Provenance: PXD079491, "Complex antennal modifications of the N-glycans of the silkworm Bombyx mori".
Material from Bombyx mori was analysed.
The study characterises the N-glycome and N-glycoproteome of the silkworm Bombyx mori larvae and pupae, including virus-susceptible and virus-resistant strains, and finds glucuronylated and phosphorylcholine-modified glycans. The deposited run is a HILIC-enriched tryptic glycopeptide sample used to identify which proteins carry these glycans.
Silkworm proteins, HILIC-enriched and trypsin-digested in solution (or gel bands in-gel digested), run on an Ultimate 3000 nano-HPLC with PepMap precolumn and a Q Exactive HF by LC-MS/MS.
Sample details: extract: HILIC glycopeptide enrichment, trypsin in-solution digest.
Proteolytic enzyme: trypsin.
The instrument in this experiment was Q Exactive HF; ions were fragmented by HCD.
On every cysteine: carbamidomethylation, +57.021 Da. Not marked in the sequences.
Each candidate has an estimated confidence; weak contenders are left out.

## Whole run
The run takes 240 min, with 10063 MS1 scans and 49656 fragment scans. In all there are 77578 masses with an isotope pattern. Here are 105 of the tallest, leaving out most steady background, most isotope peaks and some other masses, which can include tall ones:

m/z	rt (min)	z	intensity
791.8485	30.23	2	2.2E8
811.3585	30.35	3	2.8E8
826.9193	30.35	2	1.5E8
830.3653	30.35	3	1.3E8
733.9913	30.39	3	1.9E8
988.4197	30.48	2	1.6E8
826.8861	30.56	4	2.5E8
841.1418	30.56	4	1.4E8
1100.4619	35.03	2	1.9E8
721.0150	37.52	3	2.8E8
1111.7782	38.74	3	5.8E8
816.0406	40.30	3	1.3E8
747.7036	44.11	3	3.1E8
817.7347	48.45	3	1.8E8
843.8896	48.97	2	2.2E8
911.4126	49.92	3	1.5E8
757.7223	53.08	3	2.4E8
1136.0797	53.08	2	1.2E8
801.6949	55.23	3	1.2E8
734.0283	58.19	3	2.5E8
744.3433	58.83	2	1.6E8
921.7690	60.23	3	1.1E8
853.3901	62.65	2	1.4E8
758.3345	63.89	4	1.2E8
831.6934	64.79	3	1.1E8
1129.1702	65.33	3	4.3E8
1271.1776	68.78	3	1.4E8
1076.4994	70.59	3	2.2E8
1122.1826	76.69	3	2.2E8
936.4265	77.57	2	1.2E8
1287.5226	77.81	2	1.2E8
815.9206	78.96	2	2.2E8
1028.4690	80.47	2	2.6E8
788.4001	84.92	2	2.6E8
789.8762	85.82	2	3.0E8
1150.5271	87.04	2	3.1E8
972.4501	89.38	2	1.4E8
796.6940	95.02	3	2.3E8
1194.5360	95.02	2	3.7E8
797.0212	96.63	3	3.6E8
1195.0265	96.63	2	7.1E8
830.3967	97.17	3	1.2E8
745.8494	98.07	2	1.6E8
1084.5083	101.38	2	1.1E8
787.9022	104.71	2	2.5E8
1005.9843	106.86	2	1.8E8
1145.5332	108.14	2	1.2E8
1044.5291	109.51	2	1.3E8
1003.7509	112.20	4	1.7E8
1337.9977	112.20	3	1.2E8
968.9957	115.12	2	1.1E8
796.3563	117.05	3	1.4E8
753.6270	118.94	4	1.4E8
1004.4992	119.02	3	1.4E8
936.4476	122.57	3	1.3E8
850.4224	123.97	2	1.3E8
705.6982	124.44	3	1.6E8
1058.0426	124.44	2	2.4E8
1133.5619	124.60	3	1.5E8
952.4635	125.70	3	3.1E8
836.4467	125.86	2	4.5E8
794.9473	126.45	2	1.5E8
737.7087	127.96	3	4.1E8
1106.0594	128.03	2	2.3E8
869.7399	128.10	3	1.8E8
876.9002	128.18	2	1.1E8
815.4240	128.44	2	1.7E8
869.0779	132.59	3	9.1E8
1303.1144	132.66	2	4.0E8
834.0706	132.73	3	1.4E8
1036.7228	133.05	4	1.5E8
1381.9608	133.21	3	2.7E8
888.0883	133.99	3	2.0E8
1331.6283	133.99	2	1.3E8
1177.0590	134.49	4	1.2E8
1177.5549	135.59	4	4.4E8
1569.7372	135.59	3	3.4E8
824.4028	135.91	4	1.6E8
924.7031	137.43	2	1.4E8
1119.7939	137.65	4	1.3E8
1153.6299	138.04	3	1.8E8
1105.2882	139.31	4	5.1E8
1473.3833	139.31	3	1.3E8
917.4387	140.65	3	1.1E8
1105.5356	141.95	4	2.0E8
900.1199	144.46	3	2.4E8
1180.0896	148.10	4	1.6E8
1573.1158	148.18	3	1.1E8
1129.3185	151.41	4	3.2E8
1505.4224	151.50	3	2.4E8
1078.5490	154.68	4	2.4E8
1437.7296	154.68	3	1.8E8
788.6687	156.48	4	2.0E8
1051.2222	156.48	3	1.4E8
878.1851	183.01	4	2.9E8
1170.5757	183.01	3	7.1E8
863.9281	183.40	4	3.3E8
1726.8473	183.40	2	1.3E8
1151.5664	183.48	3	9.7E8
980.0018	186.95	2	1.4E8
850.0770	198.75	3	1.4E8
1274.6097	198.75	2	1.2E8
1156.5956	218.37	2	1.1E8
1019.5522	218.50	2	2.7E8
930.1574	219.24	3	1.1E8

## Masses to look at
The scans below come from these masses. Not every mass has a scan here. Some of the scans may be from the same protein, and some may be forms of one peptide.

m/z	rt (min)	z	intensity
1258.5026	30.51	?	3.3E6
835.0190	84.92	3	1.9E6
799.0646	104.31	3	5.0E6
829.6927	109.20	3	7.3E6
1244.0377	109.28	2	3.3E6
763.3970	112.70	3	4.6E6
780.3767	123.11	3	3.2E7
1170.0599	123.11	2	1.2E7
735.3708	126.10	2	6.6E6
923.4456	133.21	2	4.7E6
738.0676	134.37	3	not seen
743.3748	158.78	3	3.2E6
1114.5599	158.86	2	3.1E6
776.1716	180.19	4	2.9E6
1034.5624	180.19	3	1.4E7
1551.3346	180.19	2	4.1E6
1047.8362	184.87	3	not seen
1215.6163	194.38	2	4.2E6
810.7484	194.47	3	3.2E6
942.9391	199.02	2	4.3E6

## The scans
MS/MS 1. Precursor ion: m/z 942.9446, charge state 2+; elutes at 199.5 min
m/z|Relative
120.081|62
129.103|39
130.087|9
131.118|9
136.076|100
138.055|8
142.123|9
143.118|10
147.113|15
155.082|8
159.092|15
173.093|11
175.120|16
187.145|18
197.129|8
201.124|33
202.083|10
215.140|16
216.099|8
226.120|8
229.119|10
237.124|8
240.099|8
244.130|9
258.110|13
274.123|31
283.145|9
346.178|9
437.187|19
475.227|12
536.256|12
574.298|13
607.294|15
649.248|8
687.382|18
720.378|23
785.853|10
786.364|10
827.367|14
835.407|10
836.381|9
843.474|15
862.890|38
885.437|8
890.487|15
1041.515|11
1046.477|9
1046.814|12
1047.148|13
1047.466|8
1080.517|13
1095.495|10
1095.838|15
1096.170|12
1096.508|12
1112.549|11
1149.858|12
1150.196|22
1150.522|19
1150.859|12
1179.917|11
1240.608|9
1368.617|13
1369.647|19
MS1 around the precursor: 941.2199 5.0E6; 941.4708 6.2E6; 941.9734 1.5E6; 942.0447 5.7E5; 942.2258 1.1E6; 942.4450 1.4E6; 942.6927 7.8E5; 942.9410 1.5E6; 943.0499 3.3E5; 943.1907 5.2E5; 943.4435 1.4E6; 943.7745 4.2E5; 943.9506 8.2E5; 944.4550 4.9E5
Annotated peaks: immonium F (120.081), y1-H2O (129.103), y12 (1369.647), y1 (147.113), y10 (1112.549), y9 (1041.515), b2 (202.083), y1-NH3 (130.087), y11 (1240.608)
Likeliest peptide: NSTNVEQAFMTMAAEIK
Posterior probability: 90%
Not ruled out: n/a
Protein: Rab1 protein (rabB, O16143)

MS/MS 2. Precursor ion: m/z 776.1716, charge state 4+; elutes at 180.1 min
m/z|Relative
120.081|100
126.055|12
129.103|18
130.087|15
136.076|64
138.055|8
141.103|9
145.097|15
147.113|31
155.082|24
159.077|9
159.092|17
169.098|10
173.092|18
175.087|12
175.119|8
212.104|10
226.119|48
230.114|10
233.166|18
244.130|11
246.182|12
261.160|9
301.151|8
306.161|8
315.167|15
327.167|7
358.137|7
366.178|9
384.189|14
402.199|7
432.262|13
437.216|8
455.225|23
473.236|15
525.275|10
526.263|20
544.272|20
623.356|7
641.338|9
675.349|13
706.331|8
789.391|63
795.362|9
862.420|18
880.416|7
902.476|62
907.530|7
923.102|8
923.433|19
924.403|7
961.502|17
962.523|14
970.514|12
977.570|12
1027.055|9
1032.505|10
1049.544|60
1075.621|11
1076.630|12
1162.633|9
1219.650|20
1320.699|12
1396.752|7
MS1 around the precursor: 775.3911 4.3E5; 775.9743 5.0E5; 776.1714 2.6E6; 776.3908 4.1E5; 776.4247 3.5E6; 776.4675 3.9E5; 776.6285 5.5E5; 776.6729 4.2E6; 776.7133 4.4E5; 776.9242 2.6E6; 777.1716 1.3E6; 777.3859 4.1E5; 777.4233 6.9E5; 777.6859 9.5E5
Annotated peaks: immonium F (120.081), immonium Y (136.076), y6 (789.391), y7 (902.476), y8 (1049.544), b3-H2O (226.119), y1 (147.113), b2-H2O (155.082), b6-H2O (455.225), y10 (1219.650), b7-H2O (526.263), b7 (544.272), y1-H2O (129.103), int. LF-CO (233.166), b2 (173.092), b20-H2O++ (961.502), immonium W (159.092), y1-NH3 (130.087), b6 (473.236), a2 (145.097), b4 (315.167), b5-H2O (384.189), y5 (675.349), y3 (432.262), b20++ (970.514), y11 (1320.699), y2 (246.182), b3 (244.130), y8++ (525.275), int. QT-H2O (212.104), int. QT (230.114), int. AP (169.098), y9 (1162.633), int. AS (159.077), int. AP-CO (141.103), int. LF (261.160), b21++ (1027.055), int. AASA (301.151), b5 (402.199), int. PQT (327.167), int. NNE (358.137), int. PAPQTK (623.356)
Likeliest peptide: ATAASAAPAPQTKPEILYTGLFINNEWVK
Posterior probability: 99%
Not ruled out: n/a
Protein: Mitochondrial aldehyde dehydrogenase (733015, Q1HPM7)

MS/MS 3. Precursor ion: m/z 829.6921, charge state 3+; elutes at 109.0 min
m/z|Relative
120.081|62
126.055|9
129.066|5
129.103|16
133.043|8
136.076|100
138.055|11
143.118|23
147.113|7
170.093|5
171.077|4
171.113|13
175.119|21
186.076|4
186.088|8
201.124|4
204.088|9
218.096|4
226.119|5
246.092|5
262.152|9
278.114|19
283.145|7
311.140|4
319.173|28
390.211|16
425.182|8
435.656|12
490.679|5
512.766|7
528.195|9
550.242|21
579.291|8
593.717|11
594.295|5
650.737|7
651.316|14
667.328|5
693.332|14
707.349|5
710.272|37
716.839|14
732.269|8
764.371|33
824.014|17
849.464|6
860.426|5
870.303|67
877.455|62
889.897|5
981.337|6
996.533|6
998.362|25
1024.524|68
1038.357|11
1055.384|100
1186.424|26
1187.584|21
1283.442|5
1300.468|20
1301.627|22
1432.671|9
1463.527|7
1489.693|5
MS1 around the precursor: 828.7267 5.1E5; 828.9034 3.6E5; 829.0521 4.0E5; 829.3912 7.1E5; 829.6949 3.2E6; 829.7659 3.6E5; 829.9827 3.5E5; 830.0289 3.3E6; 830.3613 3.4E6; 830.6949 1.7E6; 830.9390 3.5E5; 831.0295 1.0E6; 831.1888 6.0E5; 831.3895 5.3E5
Annotated peaks: y9 (1055.384), immonium Y (136.076), b10 (1024.524), y7 (870.303), b9 (877.455), immonium F (120.081), y6 (710.272), b8 (764.371), y3 (319.173), y10 (1186.424), y8 (998.362), a2 (143.118), b12 (1301.627), b11 (1187.584), y1 (175.119), y5 (550.242), y11 (1300.468), int. YN (278.114), parent-NH3+++ (824.014), y4 (390.211), b13++ (716.839), b12++ (651.316), b7 (693.332), b2 (171.113), y7++ (435.656), y9-NH3 (1038.357), y10++ (593.717), y9++ (528.195), b13 (1432.671), y2 (262.152), int. FYN (425.182), immonium C(cam) (133.043), int. NA (186.088), b6 (579.291), y12++ (732.269), b10++ (512.766), int. FY-CO (283.145), y12 (1463.527), y11++ (650.737), y8-NH3 (981.337), a10 (996.533), a9 (849.464), b9-NH3 (860.426), y11-NH3 (1283.442), b14 (1489.693), b11++ (594.295), int. AG (129.066), y8-H2O++ (490.679), int. NM (246.092), int. FY (311.140), int. NM-CO (218.096)
Likeliest peptide: AVEAAHNALFYNMGQCCCAGSR
Posterior probability: 99%
Not ruled out: n/a
Protein: Mitochondrial aldehyde dehydrogenase (733015, Q1HPM7)

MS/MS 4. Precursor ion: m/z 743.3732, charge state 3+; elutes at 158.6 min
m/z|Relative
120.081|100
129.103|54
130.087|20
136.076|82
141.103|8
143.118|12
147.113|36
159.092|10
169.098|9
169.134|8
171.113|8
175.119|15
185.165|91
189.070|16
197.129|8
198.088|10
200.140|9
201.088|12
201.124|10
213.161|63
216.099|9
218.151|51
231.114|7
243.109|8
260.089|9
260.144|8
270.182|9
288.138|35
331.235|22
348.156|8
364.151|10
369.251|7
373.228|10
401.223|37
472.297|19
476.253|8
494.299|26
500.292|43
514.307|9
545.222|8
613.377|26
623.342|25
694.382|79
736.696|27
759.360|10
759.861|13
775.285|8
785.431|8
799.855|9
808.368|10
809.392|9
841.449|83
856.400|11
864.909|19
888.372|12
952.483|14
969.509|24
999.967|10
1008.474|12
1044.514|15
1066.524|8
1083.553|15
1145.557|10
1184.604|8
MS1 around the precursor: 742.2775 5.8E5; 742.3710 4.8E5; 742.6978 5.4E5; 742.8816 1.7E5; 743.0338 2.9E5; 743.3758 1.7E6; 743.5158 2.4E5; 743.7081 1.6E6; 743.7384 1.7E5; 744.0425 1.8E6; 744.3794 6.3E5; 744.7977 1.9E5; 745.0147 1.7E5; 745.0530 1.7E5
Annotated peaks: immonium F (120.081), a2 (185.165), y7 (841.449), immonium Y (136.076), y6 (694.382), b2 (213.161), y1-H2O (129.103), y2 (218.151), b5 (500.292), b4 (401.223), y1 (147.113), int. VMG (288.138), b6 (613.377), y4 (494.299), y5 (623.342), y8 (969.509), y3 (331.235), y1-NH3 (130.087), a5 (472.297), y16++ (864.909), int. MG (189.070), y9 (1083.553), b11 (1044.514), y8-NH3 (952.483), y19++ (1008.474), int. IG-CO (143.118), int. AE (201.088), y16-NH3++ (856.400), y15++ (808.368), y2-NH3 (201.124), int. AEY (364.151), b12 (1145.557), int. TN-H2O (198.088), a4 (373.228), y19-NH3++ (999.967), int. GDS (260.089), y2-H2O (200.140), int. GVI (270.182), int. TN (216.099), y15-NH3++ (799.855), y8-H2O++ (476.253), int. FAE (348.156), y10 (1184.604), int. NQ (243.109), y9-NH3 (1066.524), b8 (785.431), int. IG (171.113)
Likeliest peptide: LVMGVIGDSGDTNQFAEYIAK
Posterior probability: 99%
Not ruled out: n/a
Protein: Proteasome subunit beta (A0A8R2ALT7)

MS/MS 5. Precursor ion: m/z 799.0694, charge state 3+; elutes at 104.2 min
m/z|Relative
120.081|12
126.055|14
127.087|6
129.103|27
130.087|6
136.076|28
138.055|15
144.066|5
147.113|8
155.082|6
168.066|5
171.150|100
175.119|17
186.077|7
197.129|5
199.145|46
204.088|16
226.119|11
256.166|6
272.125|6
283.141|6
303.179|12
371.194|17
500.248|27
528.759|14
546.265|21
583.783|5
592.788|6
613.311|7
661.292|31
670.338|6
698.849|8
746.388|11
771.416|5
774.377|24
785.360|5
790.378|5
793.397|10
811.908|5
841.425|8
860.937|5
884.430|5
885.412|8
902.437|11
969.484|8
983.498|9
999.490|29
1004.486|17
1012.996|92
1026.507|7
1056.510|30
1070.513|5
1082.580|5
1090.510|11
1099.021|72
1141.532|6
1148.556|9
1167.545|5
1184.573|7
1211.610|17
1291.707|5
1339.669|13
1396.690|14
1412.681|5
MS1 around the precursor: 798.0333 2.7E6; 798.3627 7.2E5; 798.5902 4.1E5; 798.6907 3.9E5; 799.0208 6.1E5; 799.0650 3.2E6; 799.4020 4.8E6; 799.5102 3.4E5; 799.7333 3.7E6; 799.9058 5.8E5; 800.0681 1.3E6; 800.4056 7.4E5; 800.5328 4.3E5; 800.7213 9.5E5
Annotated peaks: a2 (171.150), y17++ (1012.996), y19++ (1099.021), b2 (199.145), y5 (661.292), y9 (1056.510), y8 (999.490), y8++ (500.248), y6 (774.377), y4 (546.265), b4 (371.194), y1 (175.119), y17-NH3++ (1004.486), b11 (1211.610), y9++ (528.759), b13 (1396.690), b12 (1339.669), immonium F (120.081), y2 (303.179), y7 (902.437), int. PQ (226.119), y19-NH3++ (1090.510), y20++ (1148.556), b9 (983.498), y7-NH3 (885.412), b13++ (698.849), y10 (1184.573), int. PFRPD (613.311), y10++ (592.788), b12++ (670.338), int. VGD (272.125), int. GP-CO (127.087), int. GP (155.082), b3 (256.166), int. QGP (283.141), b7 (771.416), y10-NH3 (1167.545), y7-H2O (884.430), y18++ (1070.513), y10-H2O++ (583.783), y12 (1412.681)
Likeliest peptide: VVGDPFRPDVEQGPQIDNEQR
Posterior probability: 99%
Not ruled out: n/a
Protein: Mitochondrial aldehyde dehydrogenase (733015, Q1HPM7)

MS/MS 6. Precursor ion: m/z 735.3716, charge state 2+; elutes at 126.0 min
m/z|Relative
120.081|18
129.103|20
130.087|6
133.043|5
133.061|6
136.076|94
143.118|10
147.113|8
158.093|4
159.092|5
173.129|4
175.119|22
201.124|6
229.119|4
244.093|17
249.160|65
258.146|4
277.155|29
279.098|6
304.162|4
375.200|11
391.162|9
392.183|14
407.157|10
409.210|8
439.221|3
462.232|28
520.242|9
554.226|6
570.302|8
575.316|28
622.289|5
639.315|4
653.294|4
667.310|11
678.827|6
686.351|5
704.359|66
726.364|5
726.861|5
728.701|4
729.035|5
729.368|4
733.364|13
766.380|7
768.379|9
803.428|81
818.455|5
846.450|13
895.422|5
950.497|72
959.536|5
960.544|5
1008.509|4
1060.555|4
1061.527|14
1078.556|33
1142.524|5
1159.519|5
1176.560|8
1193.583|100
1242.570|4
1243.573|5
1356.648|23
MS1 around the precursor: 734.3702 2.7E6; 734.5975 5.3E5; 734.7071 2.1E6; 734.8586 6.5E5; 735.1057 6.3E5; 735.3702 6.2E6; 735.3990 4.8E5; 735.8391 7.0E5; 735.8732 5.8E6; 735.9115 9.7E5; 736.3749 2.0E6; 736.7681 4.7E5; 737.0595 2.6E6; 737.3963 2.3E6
Annotated peaks: y10 (1193.583), immonium Y (136.076), y7 (803.428), y8 (950.497), y6 (704.359), a2 (249.160), y9 (1078.556), b2 (277.155), y5 (575.316), y4 (462.232), y11 (1356.648), y1 (175.119), immonium F (120.081), int. DQ (244.093), b3 (392.183), y9-NH3 (1061.527), y3 (375.200), b5 (667.310), int. YDQ (407.157), int. DQF (391.162), b4 (520.242), y10-NH3 (1176.560), b6 (766.380), int. YD (279.098), y11++ (678.827), int. YDQF (554.226), int. LS (201.124), parent-NH3++ (726.861), parent-H2O++ (726.364), b7 (895.422), y6-H2O (686.351), a5 (639.315), b8 (1008.509), y2 (304.162), int. LS-CO (173.129), int. VE (229.119), y1-NH3 (158.093)
Likeliest peptide: IYDQFVELSAER
Posterior probability: 99%
Not ruled out: n/a
Protein: Mitochondrial aldehyde dehydrogenase (733015, Q1HPM7)

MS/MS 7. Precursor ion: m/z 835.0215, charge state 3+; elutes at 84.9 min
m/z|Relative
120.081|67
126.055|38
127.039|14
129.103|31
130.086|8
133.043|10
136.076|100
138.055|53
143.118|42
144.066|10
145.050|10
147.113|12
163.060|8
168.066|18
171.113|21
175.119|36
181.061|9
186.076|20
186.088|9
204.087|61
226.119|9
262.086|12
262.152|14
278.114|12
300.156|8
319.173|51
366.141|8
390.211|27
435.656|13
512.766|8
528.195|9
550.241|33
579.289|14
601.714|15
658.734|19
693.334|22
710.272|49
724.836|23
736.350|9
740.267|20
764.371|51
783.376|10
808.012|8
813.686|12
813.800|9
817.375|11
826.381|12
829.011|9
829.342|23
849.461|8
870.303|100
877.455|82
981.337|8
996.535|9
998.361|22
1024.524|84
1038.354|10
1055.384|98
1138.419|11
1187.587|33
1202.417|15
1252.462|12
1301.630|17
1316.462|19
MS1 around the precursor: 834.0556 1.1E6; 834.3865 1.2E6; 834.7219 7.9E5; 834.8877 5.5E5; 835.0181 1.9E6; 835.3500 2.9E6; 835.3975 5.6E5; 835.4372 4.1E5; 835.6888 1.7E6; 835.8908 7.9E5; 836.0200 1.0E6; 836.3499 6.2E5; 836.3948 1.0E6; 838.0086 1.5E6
Relative to scan 3, the neutral mass is about 15.99 Da heavier. Shared peaks include that scan's y4, y5, y6, y7, y7++, y8, y9 and y9++. Moved by the same mass, divided by the ion's charge: that scan's b13++ to 724.836, y10 to 1202.417, y10++ to 601.714, y11 to 1316.462, y11++ to 658.734.
Annotated peaks: y7 (870.303), immonium Y (136.076), y9 (1055.384), b10 (1024.524), b9 (877.455), immonium F (120.081), y3 (319.173), b8 (764.371), y6 (710.272), a2 (143.118), y1 (175.119), b11 (1187.587), y5 (550.241), y4 (390.211), parent-NH3+++ (829.342), b13++ (724.836), y8 (998.361), b7 (693.334), b2 (171.113), y12++ (740.267), y11 (1316.462), y11++ (658.734), b12 (1301.630), y10++ (601.714), y10 (1202.417), y2 (262.152), b6 (579.289), y7++ (435.656), int. NM(+15.99) (262.086), y11-CH4SO (1252.462), parent-CH4SO+++ (813.686), int. YN (278.114), y10-CH4SO (1138.419), b15++ (817.375), immonium C(cam) (133.043), y9-NH3 (1038.354), y13++ (813.800), y9++ (528.195), parent-H2O+++ (829.011), int. NA (186.088), b3 (300.156), y8-NH3 (981.337), a9 (849.461), b10++ (512.766)
Likeliest peptide: AVEAAHNALFYNM(+15.99)GQCCCAGSR
Posterior probability: 99%
Not ruled out: n/a
Protein: Mitochondrial aldehyde dehydrogenase (733015, Q1HPM7)

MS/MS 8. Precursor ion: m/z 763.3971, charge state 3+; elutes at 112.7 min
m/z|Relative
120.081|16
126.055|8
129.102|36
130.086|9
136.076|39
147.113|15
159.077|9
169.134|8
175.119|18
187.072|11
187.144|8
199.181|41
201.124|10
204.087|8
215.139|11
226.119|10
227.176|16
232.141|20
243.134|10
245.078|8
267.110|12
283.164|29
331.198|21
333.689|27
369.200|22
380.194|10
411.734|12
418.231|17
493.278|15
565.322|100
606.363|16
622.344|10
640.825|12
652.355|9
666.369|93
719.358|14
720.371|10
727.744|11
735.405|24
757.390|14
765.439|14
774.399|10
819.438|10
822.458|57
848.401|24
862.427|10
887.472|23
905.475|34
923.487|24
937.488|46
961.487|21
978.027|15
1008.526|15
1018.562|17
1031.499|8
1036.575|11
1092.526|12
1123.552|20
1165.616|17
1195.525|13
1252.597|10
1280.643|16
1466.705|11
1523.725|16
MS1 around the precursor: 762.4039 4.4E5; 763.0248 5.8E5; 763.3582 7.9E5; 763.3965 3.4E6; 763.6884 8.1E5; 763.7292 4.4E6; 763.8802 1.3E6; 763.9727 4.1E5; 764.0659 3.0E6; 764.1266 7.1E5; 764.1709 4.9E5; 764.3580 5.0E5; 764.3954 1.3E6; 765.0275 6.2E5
Annotated peaks: y5 (565.322), y6 (666.369), y8 (822.458), y9 (937.488), a2 (199.181), b8-H2O (905.475), y5++ (283.164), y6++ (333.689), b6 (735.405), b8 (923.487), y3 (369.200), y11 (1123.552), y2 (232.141), y1 (175.119), b9-H2O (1018.562), b10 (1165.616), b11 (1280.643), b5 (606.363), b14 (1523.725), b2 (227.176), y10 (1008.526), b4 (493.278), y7 (765.439), parent-H2O+++ (757.390), b11++ (640.825), y8++ (411.734), int. EH (267.110), b13 (1466.705), b9 (1036.575), int. TL (215.139), int. DA (187.072), int. IEH (380.194), int. IE (243.134), int. VT (201.124), b16++ (862.427), y12 (1252.597), int. DA-CO (159.077), int. TL-CO (187.144), y19++ (1031.499), int. ED (245.078)
Likeliest peptide: IIEHLESTLEDADGVTPVHGR
Posterior probability: 99%
Not ruled out: n/a
Protein: 26S proteasome non-ATPase regulatory subunit 13 (693113, Q2F5J1)

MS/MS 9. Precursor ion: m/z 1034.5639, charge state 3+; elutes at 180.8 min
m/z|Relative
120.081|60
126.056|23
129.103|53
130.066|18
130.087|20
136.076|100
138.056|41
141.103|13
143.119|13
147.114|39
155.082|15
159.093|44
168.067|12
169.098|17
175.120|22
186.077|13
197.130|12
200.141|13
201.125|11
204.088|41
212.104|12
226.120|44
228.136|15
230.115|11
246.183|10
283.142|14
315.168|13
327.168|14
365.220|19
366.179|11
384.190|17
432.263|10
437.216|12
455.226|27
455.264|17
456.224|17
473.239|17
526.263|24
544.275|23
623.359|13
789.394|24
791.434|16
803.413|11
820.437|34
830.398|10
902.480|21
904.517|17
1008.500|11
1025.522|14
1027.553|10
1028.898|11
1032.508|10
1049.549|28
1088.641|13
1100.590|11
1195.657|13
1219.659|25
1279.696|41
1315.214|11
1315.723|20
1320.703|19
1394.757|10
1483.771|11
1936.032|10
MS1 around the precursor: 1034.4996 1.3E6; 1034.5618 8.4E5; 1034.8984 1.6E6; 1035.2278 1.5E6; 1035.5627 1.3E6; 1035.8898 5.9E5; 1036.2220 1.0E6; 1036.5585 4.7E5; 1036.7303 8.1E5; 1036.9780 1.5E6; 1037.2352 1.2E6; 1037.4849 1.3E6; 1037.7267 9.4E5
Same neutral mass as scan 2, at another charge. Recurring here: that scan's y1, y2, y3, y6, y7, y8, y10 and y11.
Annotated peaks: immonium Y (136.076), immonium F (120.081), y1-H2O (129.103), immonium W (159.093), b3-H2O (226.120), y22++ (1279.696), y1 (147.114), y8 (1049.549), b6-H2O (455.226), y10 (1219.659), y6 (789.394), b7-H2O (526.263), b7 (544.275), y7 (902.480), y1-NH3 (130.087), y23++ 13C (1315.723), y11 (1320.703), b5-H2O (384.190), b6 (473.239), int. AP (169.098), int. PQTK (455.264), int. IN (228.136), b2-H2O (155.082), int. PQT (327.168), y20++ (1195.657), int. IN-CO (200.141), int. AP-CO (141.103), b4 (315.168), int. PAPQTK (623.359), int. QT-H2O (212.104), b22++ (1100.590), y12 (1483.771), y23++ (1315.214), int. QT (230.115), y3 (432.263), y16 (1936.032), y2 (246.183)
Likeliest peptide: ATAASAAPAPQTKPEILYTGLFINNEWVK
Posterior probability: 99%
Not ruled out: n/a
Protein: Mitochondrial aldehyde dehydrogenase (733015, Q1HPM7)

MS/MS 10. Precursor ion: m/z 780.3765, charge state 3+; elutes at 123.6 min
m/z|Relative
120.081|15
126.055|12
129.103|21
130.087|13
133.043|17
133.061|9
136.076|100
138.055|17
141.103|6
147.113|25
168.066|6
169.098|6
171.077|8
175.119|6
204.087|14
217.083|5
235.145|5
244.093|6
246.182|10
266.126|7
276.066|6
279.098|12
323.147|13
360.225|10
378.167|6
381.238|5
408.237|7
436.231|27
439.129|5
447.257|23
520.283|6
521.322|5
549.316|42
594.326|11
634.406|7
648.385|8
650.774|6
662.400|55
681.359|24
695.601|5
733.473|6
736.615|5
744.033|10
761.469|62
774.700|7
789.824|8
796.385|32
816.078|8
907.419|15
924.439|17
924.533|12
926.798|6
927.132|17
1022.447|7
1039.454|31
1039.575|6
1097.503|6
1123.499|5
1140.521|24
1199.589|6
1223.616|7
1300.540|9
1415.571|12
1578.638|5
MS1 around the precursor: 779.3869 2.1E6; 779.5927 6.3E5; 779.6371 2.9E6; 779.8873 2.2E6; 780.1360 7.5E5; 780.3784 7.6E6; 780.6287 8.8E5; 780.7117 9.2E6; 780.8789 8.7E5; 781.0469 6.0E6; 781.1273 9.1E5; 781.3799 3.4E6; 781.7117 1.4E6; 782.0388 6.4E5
Annotated peaks: immonium Y (136.076), b8 (761.469), b7 (662.400), b6 (549.316), y7 (796.385), b5 (436.231), y1 (147.113), y10 (1140.521), y6 (681.359), y4 (447.257), y1-H2O (129.103), y8 (924.439), immonium C(cam) (133.043), y8-NH3 (907.419), immonium F (120.081), b4 (323.147), y1-NH3 (130.087), b9 (924.533), int. YD (279.098), y12 (1415.571), y5 (594.326), y2 (246.182), y3 (360.225), y11 (1300.540), y13++ (789.824), b3 (266.126), y9-NH3 (1022.447), a5 (408.237), parent-NH3+++ (774.700), a7 (634.406), y11++ (650.774), b11 (1199.589), int. DC (276.066), a8 (733.473), y19-NH3++ (1097.503), int. VYD (378.167), int. DQ (244.093), b10++ (520.283), int. TD (217.083), a6 (521.322), b8++ (381.238), y13 (1578.638), y10-NH3 (1123.499), int. YDC (439.129)
Likeliest peptide: GAHGIIIVYDCTDQDSFSNVK
Posterior probability: 99%
Not ruled out: n/a
Protein: Rab1 protein (rabB, O16143)

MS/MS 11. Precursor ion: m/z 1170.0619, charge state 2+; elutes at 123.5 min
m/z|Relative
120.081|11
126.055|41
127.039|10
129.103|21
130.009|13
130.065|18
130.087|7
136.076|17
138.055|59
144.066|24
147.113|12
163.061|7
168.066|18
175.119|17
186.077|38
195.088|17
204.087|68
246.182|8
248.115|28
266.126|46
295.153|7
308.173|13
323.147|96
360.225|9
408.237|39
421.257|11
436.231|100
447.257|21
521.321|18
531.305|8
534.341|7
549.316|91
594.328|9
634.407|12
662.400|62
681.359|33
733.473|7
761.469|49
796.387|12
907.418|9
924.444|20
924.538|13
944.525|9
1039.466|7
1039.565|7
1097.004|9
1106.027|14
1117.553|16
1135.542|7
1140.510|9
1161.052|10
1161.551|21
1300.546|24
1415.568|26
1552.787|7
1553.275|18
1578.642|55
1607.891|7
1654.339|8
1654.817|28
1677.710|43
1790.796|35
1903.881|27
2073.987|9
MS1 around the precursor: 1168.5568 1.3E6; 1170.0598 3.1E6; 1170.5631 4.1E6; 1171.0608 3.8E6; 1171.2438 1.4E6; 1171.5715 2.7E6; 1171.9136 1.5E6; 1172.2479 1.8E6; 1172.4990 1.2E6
The same neutral mass as scan 10, at another charge and at about the same time. Shared peaks include that scan's y5, y6, y7, y8, y10, y11, y12 and y13.
Annotated peaks: b5 (436.231), b4 (323.147), b6 (549.316), b7 (662.400), y13 (1578.642), b8 (761.469), b3 (266.126), y14 (1677.710), a5 (408.237), y15 (1790.796), y6 (681.359), b3-H2O (248.115), y16 (1903.881), y12 (1415.568), y11 (1300.546), y1-H2O (129.103), y4 (447.257), parent-NH3++ (1161.551), y8 (924.444), a6 (521.321), int. HG (195.088), immonium Y (136.076), y19++ (1106.027), int. HGI (308.173), b9 (924.538), y1 (147.113), a7 (634.407), y7 (796.387), immonium F (120.081), int. HGII (421.257), parent-H2O++ (1161.052), y5 (594.328), y10 (1140.510), y3 (360.225), y18 (2073.987), y8-NH3 (907.418), b20++ (1097.004), b6-H2O (531.305), y2 (246.182), a4 (295.153), y9 (1039.466), y1-NH3 (130.087), a8 (733.473), b10 (1039.565)
Likeliest peptide: GAHGIIIVYDCTDQDSFSNVK
Posterior probability: 99%
Not ruled out: n/a
Protein: Rab1 protein (rabB, O16143)

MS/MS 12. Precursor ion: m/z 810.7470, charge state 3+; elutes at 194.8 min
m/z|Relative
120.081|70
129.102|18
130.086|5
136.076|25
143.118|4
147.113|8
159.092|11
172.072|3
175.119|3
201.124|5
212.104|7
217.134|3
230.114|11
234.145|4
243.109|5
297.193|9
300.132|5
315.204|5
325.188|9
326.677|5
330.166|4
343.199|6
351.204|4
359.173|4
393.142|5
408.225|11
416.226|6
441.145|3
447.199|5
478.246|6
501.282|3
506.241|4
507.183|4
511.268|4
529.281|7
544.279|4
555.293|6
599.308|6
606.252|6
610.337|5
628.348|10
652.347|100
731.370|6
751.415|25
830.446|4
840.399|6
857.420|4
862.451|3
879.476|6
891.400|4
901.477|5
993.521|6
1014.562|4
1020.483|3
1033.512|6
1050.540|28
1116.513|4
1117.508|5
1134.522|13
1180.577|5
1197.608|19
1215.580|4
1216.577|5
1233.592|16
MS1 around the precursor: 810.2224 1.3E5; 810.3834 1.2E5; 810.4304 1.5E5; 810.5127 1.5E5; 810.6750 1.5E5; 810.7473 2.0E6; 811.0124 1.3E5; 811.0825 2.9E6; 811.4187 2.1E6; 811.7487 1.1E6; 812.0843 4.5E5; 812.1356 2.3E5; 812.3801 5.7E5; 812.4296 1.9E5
Annotated peaks: y6 (652.347), immonium F (120.081), y10 (1050.540), y7 (751.415), immonium Y (136.076), y11 (1197.608), y1-H2O (129.102), b11 (1233.592), b10 (1134.522), y4 (408.225), immonium W (159.092), b3 (230.114), b6 (628.348), b4-H2O (325.188), y1 (147.113), b3-H2O (212.104), b5 (529.281), b4 (343.199), y9 (993.521), y10-NH3 (1033.512), y11++ (599.308), y8 (879.476), b8-NH3 (840.399), y5 (555.293), y1-NH3 (130.086), y11-NH3 (1180.577), b6-H2O (610.337), int. NQ (243.109), y6++ (326.677), int. NDY (393.142), b11-NH3 (1216.577), int. GNQ (300.132), a4 (315.204), int. FGNQ (447.199), b10-NH3 (1117.508), int. PFGGF (506.241), b5-H2O (511.268), int. PFGG (359.173), int. NDYN (507.183), y3 (351.204), b8 (857.420), b10-H2O (1116.513), b11-H2O (1215.580), int. GN (172.072), b9 (1020.483), y8-NH3 (862.451), a5 (501.282)
Likeliest peptide: AGTIWVNDYNVFGNQVPFGGFK
Posterior probability: 99%
Not ruled out: n/a
Protein: Mitochondrial aldehyde dehydrogenase (733015, Q1HPM7)

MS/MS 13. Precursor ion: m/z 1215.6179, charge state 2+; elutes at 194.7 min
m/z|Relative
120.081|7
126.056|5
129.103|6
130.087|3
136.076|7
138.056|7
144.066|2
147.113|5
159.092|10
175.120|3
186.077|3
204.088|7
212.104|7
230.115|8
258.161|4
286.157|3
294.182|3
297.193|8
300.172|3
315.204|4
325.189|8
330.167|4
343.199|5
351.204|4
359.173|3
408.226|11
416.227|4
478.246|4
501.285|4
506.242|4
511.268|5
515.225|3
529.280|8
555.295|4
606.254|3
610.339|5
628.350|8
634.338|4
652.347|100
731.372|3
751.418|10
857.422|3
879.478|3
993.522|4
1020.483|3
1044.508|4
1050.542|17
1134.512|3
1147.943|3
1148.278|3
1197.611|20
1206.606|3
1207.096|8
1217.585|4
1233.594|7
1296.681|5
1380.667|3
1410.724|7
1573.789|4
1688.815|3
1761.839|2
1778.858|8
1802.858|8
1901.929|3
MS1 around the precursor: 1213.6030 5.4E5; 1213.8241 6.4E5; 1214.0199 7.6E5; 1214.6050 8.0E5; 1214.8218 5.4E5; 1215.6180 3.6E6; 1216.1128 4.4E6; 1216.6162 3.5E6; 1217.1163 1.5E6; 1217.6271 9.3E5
Same neutral mass as scan 12, at another charge and at about the same time. The peaks in common include scan 12's y4, y5, y6, y7, y8, y9, y10 and y11.
Annotated peaks: y6 (652.347), y11 (1197.611), y10 (1050.542), y4 (408.226), y7 (751.418), immonium W (159.092), b16 (1778.858), b4-H2O (325.189), b3 (230.115), b5 (529.280), parent-NH3++ (1207.096), y16 (1802.858), b6 (628.350), y13 (1410.724), b11 (1233.594), immonium Y (136.076), immonium F (120.081), b3-H2O (212.104), y1-H2O (129.103), b6-H2O (610.339), b4 (343.199), y12 (1296.681), b5-H2O (511.268), y1 (147.113), a5 (501.285), y9 (993.522), y3 (351.204), a4 (315.204), y18++ (1044.508), y14 (1573.789), y5 (555.295), int. WV-CO (258.161), int. PFGGF (506.242), y8 (879.478), y17 (1901.929), int. IW (300.172), y15 (1688.815), parent-H2O++ (1206.606), y2 (294.182), int. WV (286.157), b9 (1020.483), b8 (857.422), int. PFGG (359.173), b12 (1380.667), int. WVND (515.225), y1-NH3 (130.087), b16-NH3 (1761.839)
Likeliest peptide: AGTIWVNDYNVFGNQVPFGGFK
Posterior probability: 99%
Not ruled out: n/a
Protein: Mitochondrial aldehyde dehydrogenase (733015, Q1HPM7)

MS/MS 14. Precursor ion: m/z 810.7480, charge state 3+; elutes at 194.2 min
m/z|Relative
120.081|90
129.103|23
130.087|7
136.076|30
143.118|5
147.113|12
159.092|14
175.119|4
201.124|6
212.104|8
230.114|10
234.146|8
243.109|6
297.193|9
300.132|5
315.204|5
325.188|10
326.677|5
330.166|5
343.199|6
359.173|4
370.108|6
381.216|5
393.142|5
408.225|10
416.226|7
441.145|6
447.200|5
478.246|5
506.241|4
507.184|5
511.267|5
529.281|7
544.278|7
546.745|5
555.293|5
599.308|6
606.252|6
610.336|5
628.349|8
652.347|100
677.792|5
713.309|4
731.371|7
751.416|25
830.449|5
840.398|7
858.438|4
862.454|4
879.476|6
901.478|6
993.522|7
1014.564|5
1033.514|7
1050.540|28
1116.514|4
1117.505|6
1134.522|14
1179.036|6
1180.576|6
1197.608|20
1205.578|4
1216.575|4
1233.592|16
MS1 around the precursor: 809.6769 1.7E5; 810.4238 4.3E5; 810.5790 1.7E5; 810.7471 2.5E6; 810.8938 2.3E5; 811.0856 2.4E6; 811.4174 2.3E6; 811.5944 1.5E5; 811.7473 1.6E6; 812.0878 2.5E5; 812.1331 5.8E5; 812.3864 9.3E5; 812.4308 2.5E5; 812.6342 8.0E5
The same neutral mass as scan 13, in a different charge state and at about the same time. Recurring here: scan 13's y4, y5, y6, y7, y8, y9, y10 and y11.
Annotated peaks: y6 (652.347), immonium F (120.081), immonium Y (136.076), y10 (1050.540), y7 (751.416), y1-H2O (129.103), y11 (1197.608), b11 (1233.592), b10 (1134.522), immonium W (159.092), y1 (147.113), y4 (408.225), b3 (230.114), b4-H2O (325.188), b3-H2O (212.104), b6 (628.349), b8-NH3 (840.398), y9 (993.522), y1-NH3 (130.087), y10-NH3 (1033.514), b5 (529.281), y8 (879.476), y11++ (599.308), b4 (343.199), y11-NH3 (1180.576), b10-NH3 (1117.505), int. NQ (243.109), b6-H2O (610.336), y5 (555.293), y6++ (326.677), int. FGNQ (447.200), b5-H2O (511.267), a4 (315.204), int. NDYN (507.184), int. GNQ (300.132), int. NDY (393.142), b11-NH3 (1216.575), int. PFGGF (506.241), int. PFGG (359.173), y8-NH3 (862.454), b10-H2O (1116.514)
Likeliest peptide: AGTIWVNDYNVFGNQVPFGGFK
Posterior probability: 99%
Not ruled out: n/a
Protein: Mitochondrial aldehyde dehydrogenase (733015, Q1HPM7)

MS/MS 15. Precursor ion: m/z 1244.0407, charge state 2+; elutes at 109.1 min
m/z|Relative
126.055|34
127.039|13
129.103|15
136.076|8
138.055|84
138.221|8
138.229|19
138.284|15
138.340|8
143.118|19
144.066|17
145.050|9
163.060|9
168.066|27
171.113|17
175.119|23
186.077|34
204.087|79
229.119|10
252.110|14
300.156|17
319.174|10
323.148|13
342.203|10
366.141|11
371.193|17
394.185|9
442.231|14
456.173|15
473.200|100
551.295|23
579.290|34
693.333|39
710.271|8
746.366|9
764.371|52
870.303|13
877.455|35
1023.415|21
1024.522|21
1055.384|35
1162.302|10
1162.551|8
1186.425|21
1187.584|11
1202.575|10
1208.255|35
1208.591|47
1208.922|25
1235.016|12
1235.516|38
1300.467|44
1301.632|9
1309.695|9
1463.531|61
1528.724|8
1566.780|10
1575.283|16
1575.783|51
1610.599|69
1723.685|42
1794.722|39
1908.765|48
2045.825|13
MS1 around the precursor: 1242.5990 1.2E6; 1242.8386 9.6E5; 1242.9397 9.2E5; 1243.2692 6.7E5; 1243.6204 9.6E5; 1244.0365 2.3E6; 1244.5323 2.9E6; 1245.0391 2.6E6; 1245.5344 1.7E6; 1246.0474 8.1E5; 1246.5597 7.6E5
The same neutral mass as scan 3, at another charge and at about the same time. Recurring here: that scan's y1, y3, y6, y7, y9, y10, y11 and y12.
Annotated peaks: y13 (1610.599), y12 (1463.531), b8 (764.371), y16 (1908.765), y11 (1300.467), y14 (1723.685), b7 (693.333), y15 (1794.722), parent-NH3++ (1235.516), y9 (1055.384), b9 (877.455), b6 (579.290), a6 (551.295), y1 (175.119), y10 (1186.425), b10 (1024.522), y17++ (1023.415), a2 (143.118), b4 (371.193), b2 (171.113), b3 (300.156), int. HN (252.110), b5 (442.231), y7 (870.303), y17 (2045.825), int. AHN (323.148), parent-H2O++ (1235.016), b11 (1187.584), int. VE (229.119), y3 (319.174), b8-H2O (746.366), int. AAHN (394.185), b12 (1301.632), immonium Y (136.076), y6 (710.271)
Likeliest peptide: AVEAAHNALFYNMGQCCCAGSR
Posterior probability: 99%
Not ruled out: n/a
Protein: Mitochondrial aldehyde dehydrogenase (733015, Q1HPM7)

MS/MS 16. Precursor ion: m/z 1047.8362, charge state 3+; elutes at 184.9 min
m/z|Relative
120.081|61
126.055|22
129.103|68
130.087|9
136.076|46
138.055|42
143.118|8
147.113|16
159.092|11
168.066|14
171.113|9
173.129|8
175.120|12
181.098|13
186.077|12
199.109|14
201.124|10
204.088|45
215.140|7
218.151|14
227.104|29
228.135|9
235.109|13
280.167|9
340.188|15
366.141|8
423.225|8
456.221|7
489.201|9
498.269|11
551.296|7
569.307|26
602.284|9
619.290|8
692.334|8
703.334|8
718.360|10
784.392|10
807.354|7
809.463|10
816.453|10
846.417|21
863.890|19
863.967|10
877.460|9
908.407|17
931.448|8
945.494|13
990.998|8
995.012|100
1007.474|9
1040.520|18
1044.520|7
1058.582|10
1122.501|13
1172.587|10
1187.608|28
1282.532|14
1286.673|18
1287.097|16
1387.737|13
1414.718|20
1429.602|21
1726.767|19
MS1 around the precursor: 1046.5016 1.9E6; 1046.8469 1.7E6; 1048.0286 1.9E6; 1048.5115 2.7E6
Annotated peaks: y1-H2O (129.103), immonium F (120.081), immonium Y (136.076), b8 (569.307), y12 (1429.602), b16 (1414.718), y15++ (863.890), y15 (1726.767), b13 (1040.520), y8 (908.407), y1 (147.113), y2 (218.151), y11 (1282.532), y10 (1122.501), b7 (498.269), y2-NH3 (201.124), y1-NH3 (130.087), b12 (877.460), y9 (1007.474), y6 (692.334), int. PGPGYF (619.290), y7 (807.354), b8-H2O (551.296)
Likeliest peptide: LAAGGGAAPGPGYFVQPTVFCDVTDDMDIAK with an M+1 precursor
Posterior probability: 95%
Not ruled out: n/a
Protein: Mitochondrial aldehyde dehydrogenase (733015, Q1HPM7)

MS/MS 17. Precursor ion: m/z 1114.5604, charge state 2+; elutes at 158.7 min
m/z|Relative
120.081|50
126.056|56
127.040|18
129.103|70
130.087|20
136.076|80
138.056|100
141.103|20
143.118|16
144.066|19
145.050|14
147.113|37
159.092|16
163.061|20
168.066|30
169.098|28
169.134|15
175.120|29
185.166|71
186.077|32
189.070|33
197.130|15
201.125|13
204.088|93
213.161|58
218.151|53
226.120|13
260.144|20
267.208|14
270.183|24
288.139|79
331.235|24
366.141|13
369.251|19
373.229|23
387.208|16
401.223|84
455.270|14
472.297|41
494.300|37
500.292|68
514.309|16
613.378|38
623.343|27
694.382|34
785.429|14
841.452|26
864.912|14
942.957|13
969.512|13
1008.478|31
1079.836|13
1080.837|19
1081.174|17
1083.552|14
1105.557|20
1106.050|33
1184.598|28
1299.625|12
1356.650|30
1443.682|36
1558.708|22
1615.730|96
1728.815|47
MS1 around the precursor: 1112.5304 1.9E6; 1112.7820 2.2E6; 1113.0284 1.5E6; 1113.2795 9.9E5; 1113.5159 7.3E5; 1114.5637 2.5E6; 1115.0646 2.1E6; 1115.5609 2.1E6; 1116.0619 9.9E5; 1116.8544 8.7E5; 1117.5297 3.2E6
Same neutral mass as scan 4, in a different charge state and at about the same time. Recurring here: scan 4's y5, y6, y7, y8, y9, y10, y16++ and y19++.
Annotated peaks: y15 (1615.730), b4 (401.223), immonium Y (136.076), int. VMG (288.139), a2 (185.166), y1-H2O (129.103), b5 (500.292), b2 (213.161), y2 (218.151), immonium F (120.081), y16 (1728.815), a5 (472.297), b6 (613.378), y1 (147.113), y4 (494.300), y13 (1443.682), y6 (694.382), int. MG (189.070), parent-NH3++ (1106.050), y19++ (1008.478), y12 (1356.650), y10 (1184.598), y5 (623.343), y7 (841.452), y3 (331.235), int. GVI (270.183), a4 (373.229), y14 (1558.708), y1-NH3 (130.087), parent-H2O++ (1105.557), int. VMGV (387.208), y9 (1083.552), y16++ (864.912), b8 (785.429), y18++ (942.957), y8 (969.512), y2-NH3 (201.125), y11 (1299.625)
Likeliest peptide: LVMGVIGDSGDTNQFAEYIAK
Posterior probability: 99%
Not ruled out: n/a
Protein: Proteasome subunit beta (A0A8R2ALT7)

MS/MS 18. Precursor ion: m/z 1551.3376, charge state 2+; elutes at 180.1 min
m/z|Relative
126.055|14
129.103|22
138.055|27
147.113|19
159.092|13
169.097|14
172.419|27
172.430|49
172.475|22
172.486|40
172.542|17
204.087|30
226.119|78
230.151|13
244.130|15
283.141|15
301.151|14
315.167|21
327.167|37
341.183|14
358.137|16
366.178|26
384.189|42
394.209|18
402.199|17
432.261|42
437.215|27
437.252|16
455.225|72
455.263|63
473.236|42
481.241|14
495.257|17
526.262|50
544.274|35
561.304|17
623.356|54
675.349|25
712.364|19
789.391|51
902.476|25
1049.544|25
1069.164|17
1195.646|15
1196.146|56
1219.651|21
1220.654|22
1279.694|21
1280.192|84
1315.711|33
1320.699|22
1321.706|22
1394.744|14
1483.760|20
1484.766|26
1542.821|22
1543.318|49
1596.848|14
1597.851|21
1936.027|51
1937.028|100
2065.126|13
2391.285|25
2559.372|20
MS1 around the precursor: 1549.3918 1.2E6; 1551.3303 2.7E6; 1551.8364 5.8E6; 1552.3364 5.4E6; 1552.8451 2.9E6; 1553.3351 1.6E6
Same neutral mass as scan 2, at another charge and at about the same time. Shared peaks include scan 2's y1, y3, y5, y6, y7, y8, y10 and y11.
Annotated peaks: y16 13C (1937.028), b3-H2O (226.119), b6-H2O (455.225), int. PQTK (455.263), int. PAPQTK (623.356), y6 (789.391), y16 (1936.027), b7-H2O (526.262), parent-NH3++ 13C (1543.318), b6 (473.236), y3 (432.261), b5-H2O (384.189), int. PQT (327.167), b7 (544.274), y12 13C (1484.766), y8 (1049.544), y5 (675.349), y7 (902.476), y10 13C (1220.654), parent-NH3++ (1542.821), y11 13C (1321.706), y1-H2O (129.103), y11 (1320.699), y22++ (1279.694), b4 (315.167), y10 (1219.651), y13 13C (1597.851), y12 (1483.760), b9 (712.364), y1 (147.113), int. PAPQ (394.209), b5 (402.199), y4 (561.304), int. PAPQT (495.257), int. NNE (358.137), b3 (244.130), y20++ (1195.646), y13 (1596.848), int. AASA (301.151), int. AP (169.097), immonium W (159.092), int. TK (230.151)
Likeliest peptide: ATAASAAPAPQTKPEILYTGLFINNEWVK
Posterior probability: 99%
Not ruled out: n/a
Protein: Mitochondrial aldehyde dehydrogenase (733015, Q1HPM7)

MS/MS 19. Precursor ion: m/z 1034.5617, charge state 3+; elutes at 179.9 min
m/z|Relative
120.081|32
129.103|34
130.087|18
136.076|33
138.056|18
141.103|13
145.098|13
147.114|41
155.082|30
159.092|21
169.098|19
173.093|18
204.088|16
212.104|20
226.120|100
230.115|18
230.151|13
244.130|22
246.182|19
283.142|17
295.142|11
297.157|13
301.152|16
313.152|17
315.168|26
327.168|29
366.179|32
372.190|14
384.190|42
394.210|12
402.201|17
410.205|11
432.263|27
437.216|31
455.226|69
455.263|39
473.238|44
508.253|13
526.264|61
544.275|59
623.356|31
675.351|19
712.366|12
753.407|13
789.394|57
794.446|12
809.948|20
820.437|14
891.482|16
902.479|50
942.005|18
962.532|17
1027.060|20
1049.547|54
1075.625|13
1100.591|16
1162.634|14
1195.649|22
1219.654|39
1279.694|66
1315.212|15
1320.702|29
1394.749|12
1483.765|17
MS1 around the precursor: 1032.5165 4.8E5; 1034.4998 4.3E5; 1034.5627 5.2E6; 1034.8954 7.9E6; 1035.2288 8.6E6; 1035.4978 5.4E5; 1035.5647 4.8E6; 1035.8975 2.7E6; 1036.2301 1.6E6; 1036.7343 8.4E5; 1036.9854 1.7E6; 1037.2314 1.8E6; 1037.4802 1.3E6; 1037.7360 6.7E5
The same neutral mass as scan 18, in a different charge state and at about the same time. Recurring here: scan 18's y6, y7, y8, y10, y11, y12, y20++ and y22++.
Annotated peaks: b3-H2O (226.120), b6-H2O (455.226), y22++ (1279.694), b7-H2O (526.264), b7 (544.275), y6 (789.394), y8 (1049.547), y7 (902.479), b6 (473.238), b5-H2O (384.190), y1 (147.114), y10 (1219.654), int. PQTK (455.263), y1-H2O (129.103), immonium Y (136.076), immonium F (120.081), int. PAPQTK (623.356), b2-H2O (155.082), int. PQT (327.168), y11 (1320.702), y3 (432.263), b4 (315.168), y20++ (1195.649), b3 (244.130), immonium W (159.092), int. QT-H2O (212.104), b17++ (809.948), b21++ (1027.060), int. AP (169.098), y2 (246.182), y5 (675.351), y1-NH3 (130.087), b2 (173.093), int. QT (230.115), b19++ (942.005), b5 (402.201), y12 (1483.765), int. AASA (301.152), b18++ (891.482), b22++ (1100.591), y23++ (1315.212), y9 (1162.634), int. TK (230.151), b4-H2O (297.157), b16++ (753.407), a2 (145.098), int. AP-CO (141.103), int. PAPQ (394.210), b9 (712.366)
Likeliest peptide: ATAASAAPAPQTKPEILYTGLFINNEWVK
Posterior probability: 99%
Not ruled out: n/a
Protein: Mitochondrial aldehyde dehydrogenase (733015, Q1HPM7)

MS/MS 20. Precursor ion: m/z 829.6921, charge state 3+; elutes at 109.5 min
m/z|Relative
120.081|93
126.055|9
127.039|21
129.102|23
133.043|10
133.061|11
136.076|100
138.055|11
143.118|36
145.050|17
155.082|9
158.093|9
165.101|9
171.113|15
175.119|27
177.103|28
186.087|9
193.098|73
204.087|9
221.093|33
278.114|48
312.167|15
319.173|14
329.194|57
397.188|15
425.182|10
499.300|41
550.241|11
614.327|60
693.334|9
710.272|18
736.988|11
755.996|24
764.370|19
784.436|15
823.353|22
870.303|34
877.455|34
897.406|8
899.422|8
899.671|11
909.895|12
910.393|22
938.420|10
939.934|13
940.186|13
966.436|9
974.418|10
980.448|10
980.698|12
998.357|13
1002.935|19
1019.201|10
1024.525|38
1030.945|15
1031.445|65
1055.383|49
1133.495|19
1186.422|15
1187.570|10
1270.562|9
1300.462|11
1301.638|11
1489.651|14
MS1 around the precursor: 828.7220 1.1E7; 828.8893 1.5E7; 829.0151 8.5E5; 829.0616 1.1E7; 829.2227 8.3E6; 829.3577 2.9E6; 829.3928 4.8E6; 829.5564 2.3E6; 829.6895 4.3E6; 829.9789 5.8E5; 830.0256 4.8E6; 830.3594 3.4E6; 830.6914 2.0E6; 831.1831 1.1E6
Same precursor as scan 3. Shared peaks include scan 3's y3, y5, y6, y7, y8, y9, y10 and y11.
Annotated peaks: immonium Y (136.076), immonium F (120.081), y9 (1055.383), b10 (1024.525), a2 (143.118), y7 (870.303), b9 (877.455), y1 (175.119), b8 (764.370), y6 (710.272), y10 (1186.422), b2 (171.113), y3 (319.173), y8 (998.357), y5 (550.241), y11 (1300.462), b12 (1301.638), immonium C(cam) (133.043), int. FYN (425.182), y1-NH3 (158.093), b7 (693.334)
Likeliest peptide: AVEAAHNALFYNMGQCCCAGSR
Posterior probability: 99%
Not ruled out: n/a
Protein: Mitochondrial aldehyde dehydrogenase (733015, Q1HPM7)

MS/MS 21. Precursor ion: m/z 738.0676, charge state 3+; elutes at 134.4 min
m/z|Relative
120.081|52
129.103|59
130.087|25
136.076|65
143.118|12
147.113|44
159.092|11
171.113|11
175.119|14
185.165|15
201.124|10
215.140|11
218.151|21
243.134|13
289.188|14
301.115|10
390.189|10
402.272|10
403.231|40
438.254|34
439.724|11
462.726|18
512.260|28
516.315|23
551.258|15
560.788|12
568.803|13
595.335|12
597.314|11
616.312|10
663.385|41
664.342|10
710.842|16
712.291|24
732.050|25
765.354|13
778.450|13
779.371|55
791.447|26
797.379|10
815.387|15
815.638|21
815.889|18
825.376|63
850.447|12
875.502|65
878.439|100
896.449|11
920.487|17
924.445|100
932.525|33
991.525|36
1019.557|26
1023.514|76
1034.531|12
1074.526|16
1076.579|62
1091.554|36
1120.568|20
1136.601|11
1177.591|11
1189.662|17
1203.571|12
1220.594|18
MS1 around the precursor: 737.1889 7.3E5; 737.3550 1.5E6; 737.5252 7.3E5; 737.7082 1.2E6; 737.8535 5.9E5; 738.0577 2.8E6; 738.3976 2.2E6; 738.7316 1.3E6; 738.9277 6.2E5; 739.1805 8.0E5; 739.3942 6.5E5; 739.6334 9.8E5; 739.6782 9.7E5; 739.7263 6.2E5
Annotated peaks: no ion series assigned
Likeliest peptide: unknown

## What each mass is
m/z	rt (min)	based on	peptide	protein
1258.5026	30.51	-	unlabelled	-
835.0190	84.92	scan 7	AVEAAHNALFYNM(+15.99)GQCCCAGSR	Mitochondrial aldehyde dehydrogenase (Q1HPM7)
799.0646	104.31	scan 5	VVGDPFRPDVEQGPQIDNEQR	Mitochondrial aldehyde dehydrogenase (Q1HPM7)
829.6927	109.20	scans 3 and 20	AVEAAHNALFYNMGQCCCAGSR	Mitochondrial aldehyde dehydrogenase (Q1HPM7)
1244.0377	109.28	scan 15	AVEAAHNALFYNMGQCCCAGSR	Mitochondrial aldehyde dehydrogenase (Q1HPM7)
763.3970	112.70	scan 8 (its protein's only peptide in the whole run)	IIEHLESTLEDADGVTPVHGR	26S proteasome non-ATPase regulatory subunit 13 (Q2F5J1) (rests on one peptide)
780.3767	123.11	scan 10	GAHGIIIVYDCTDQDSFSNVK	rabB
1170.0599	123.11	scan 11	GAHGIIIVYDCTDQDSFSNVK	rabB
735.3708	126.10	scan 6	IYDQFVELSAER	Mitochondrial aldehyde dehydrogenase (Q1HPM7)
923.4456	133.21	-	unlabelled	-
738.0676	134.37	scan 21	unlabelled	-
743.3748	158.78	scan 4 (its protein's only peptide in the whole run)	LVMGVIGDSGDTNQFAEYIAK	Proteasome subunit beta (A0A8R2ALT7) (rests on one peptide)
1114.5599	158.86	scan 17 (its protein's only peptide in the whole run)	LVMGVIGDSGDTNQFAEYIAK	Proteasome subunit beta (A0A8R2ALT7) (rests on one peptide)
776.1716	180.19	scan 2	ATAASAAPAPQTKPEILYTGLFINNEWVK	Mitochondrial aldehyde dehydrogenase (Q1HPM7)
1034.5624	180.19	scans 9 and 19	ATAASAAPAPQTKPEILYTGLFINNEWVK	Mitochondrial aldehyde dehydrogenase (Q1HPM7)
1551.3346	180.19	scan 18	ATAASAAPAPQTKPEILYTGLFINNEWVK	Mitochondrial aldehyde dehydrogenase (Q1HPM7)
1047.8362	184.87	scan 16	LAAGGGAAPGPGYFVQPTVFCDVTDDMDIAK with an M+1 precursor	Mitochondrial aldehyde dehydrogenase (Q1HPM7)
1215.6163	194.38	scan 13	AGTIWVNDYNVFGNQVPFGGFK	Mitochondrial aldehyde dehydrogenase (Q1HPM7)
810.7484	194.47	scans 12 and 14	AGTIWVNDYNVFGNQVPFGGFK	Mitochondrial aldehyde dehydrogenase (Q1HPM7)
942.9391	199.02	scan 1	NSTNVEQAFMTMAAEIK	rabB

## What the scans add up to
- Scans 1, 10 and 11: 2 peptides of Rab1 protein (rabB, O16143). These scans cover residues 80-100 and 154-170 of its 202 residues.
- Scans 2, 3, 5, 6, 7, 9, 12, 13, 14, 15, 16, 18, 19 and 20: 6 peptides of Mitochondrial aldehyde dehydrogenase (733015, Q1HPM7). These scans cover residues 17-45, 299-320, 327-338, 343-363, 380-410 and 461-482 of its 513 residues.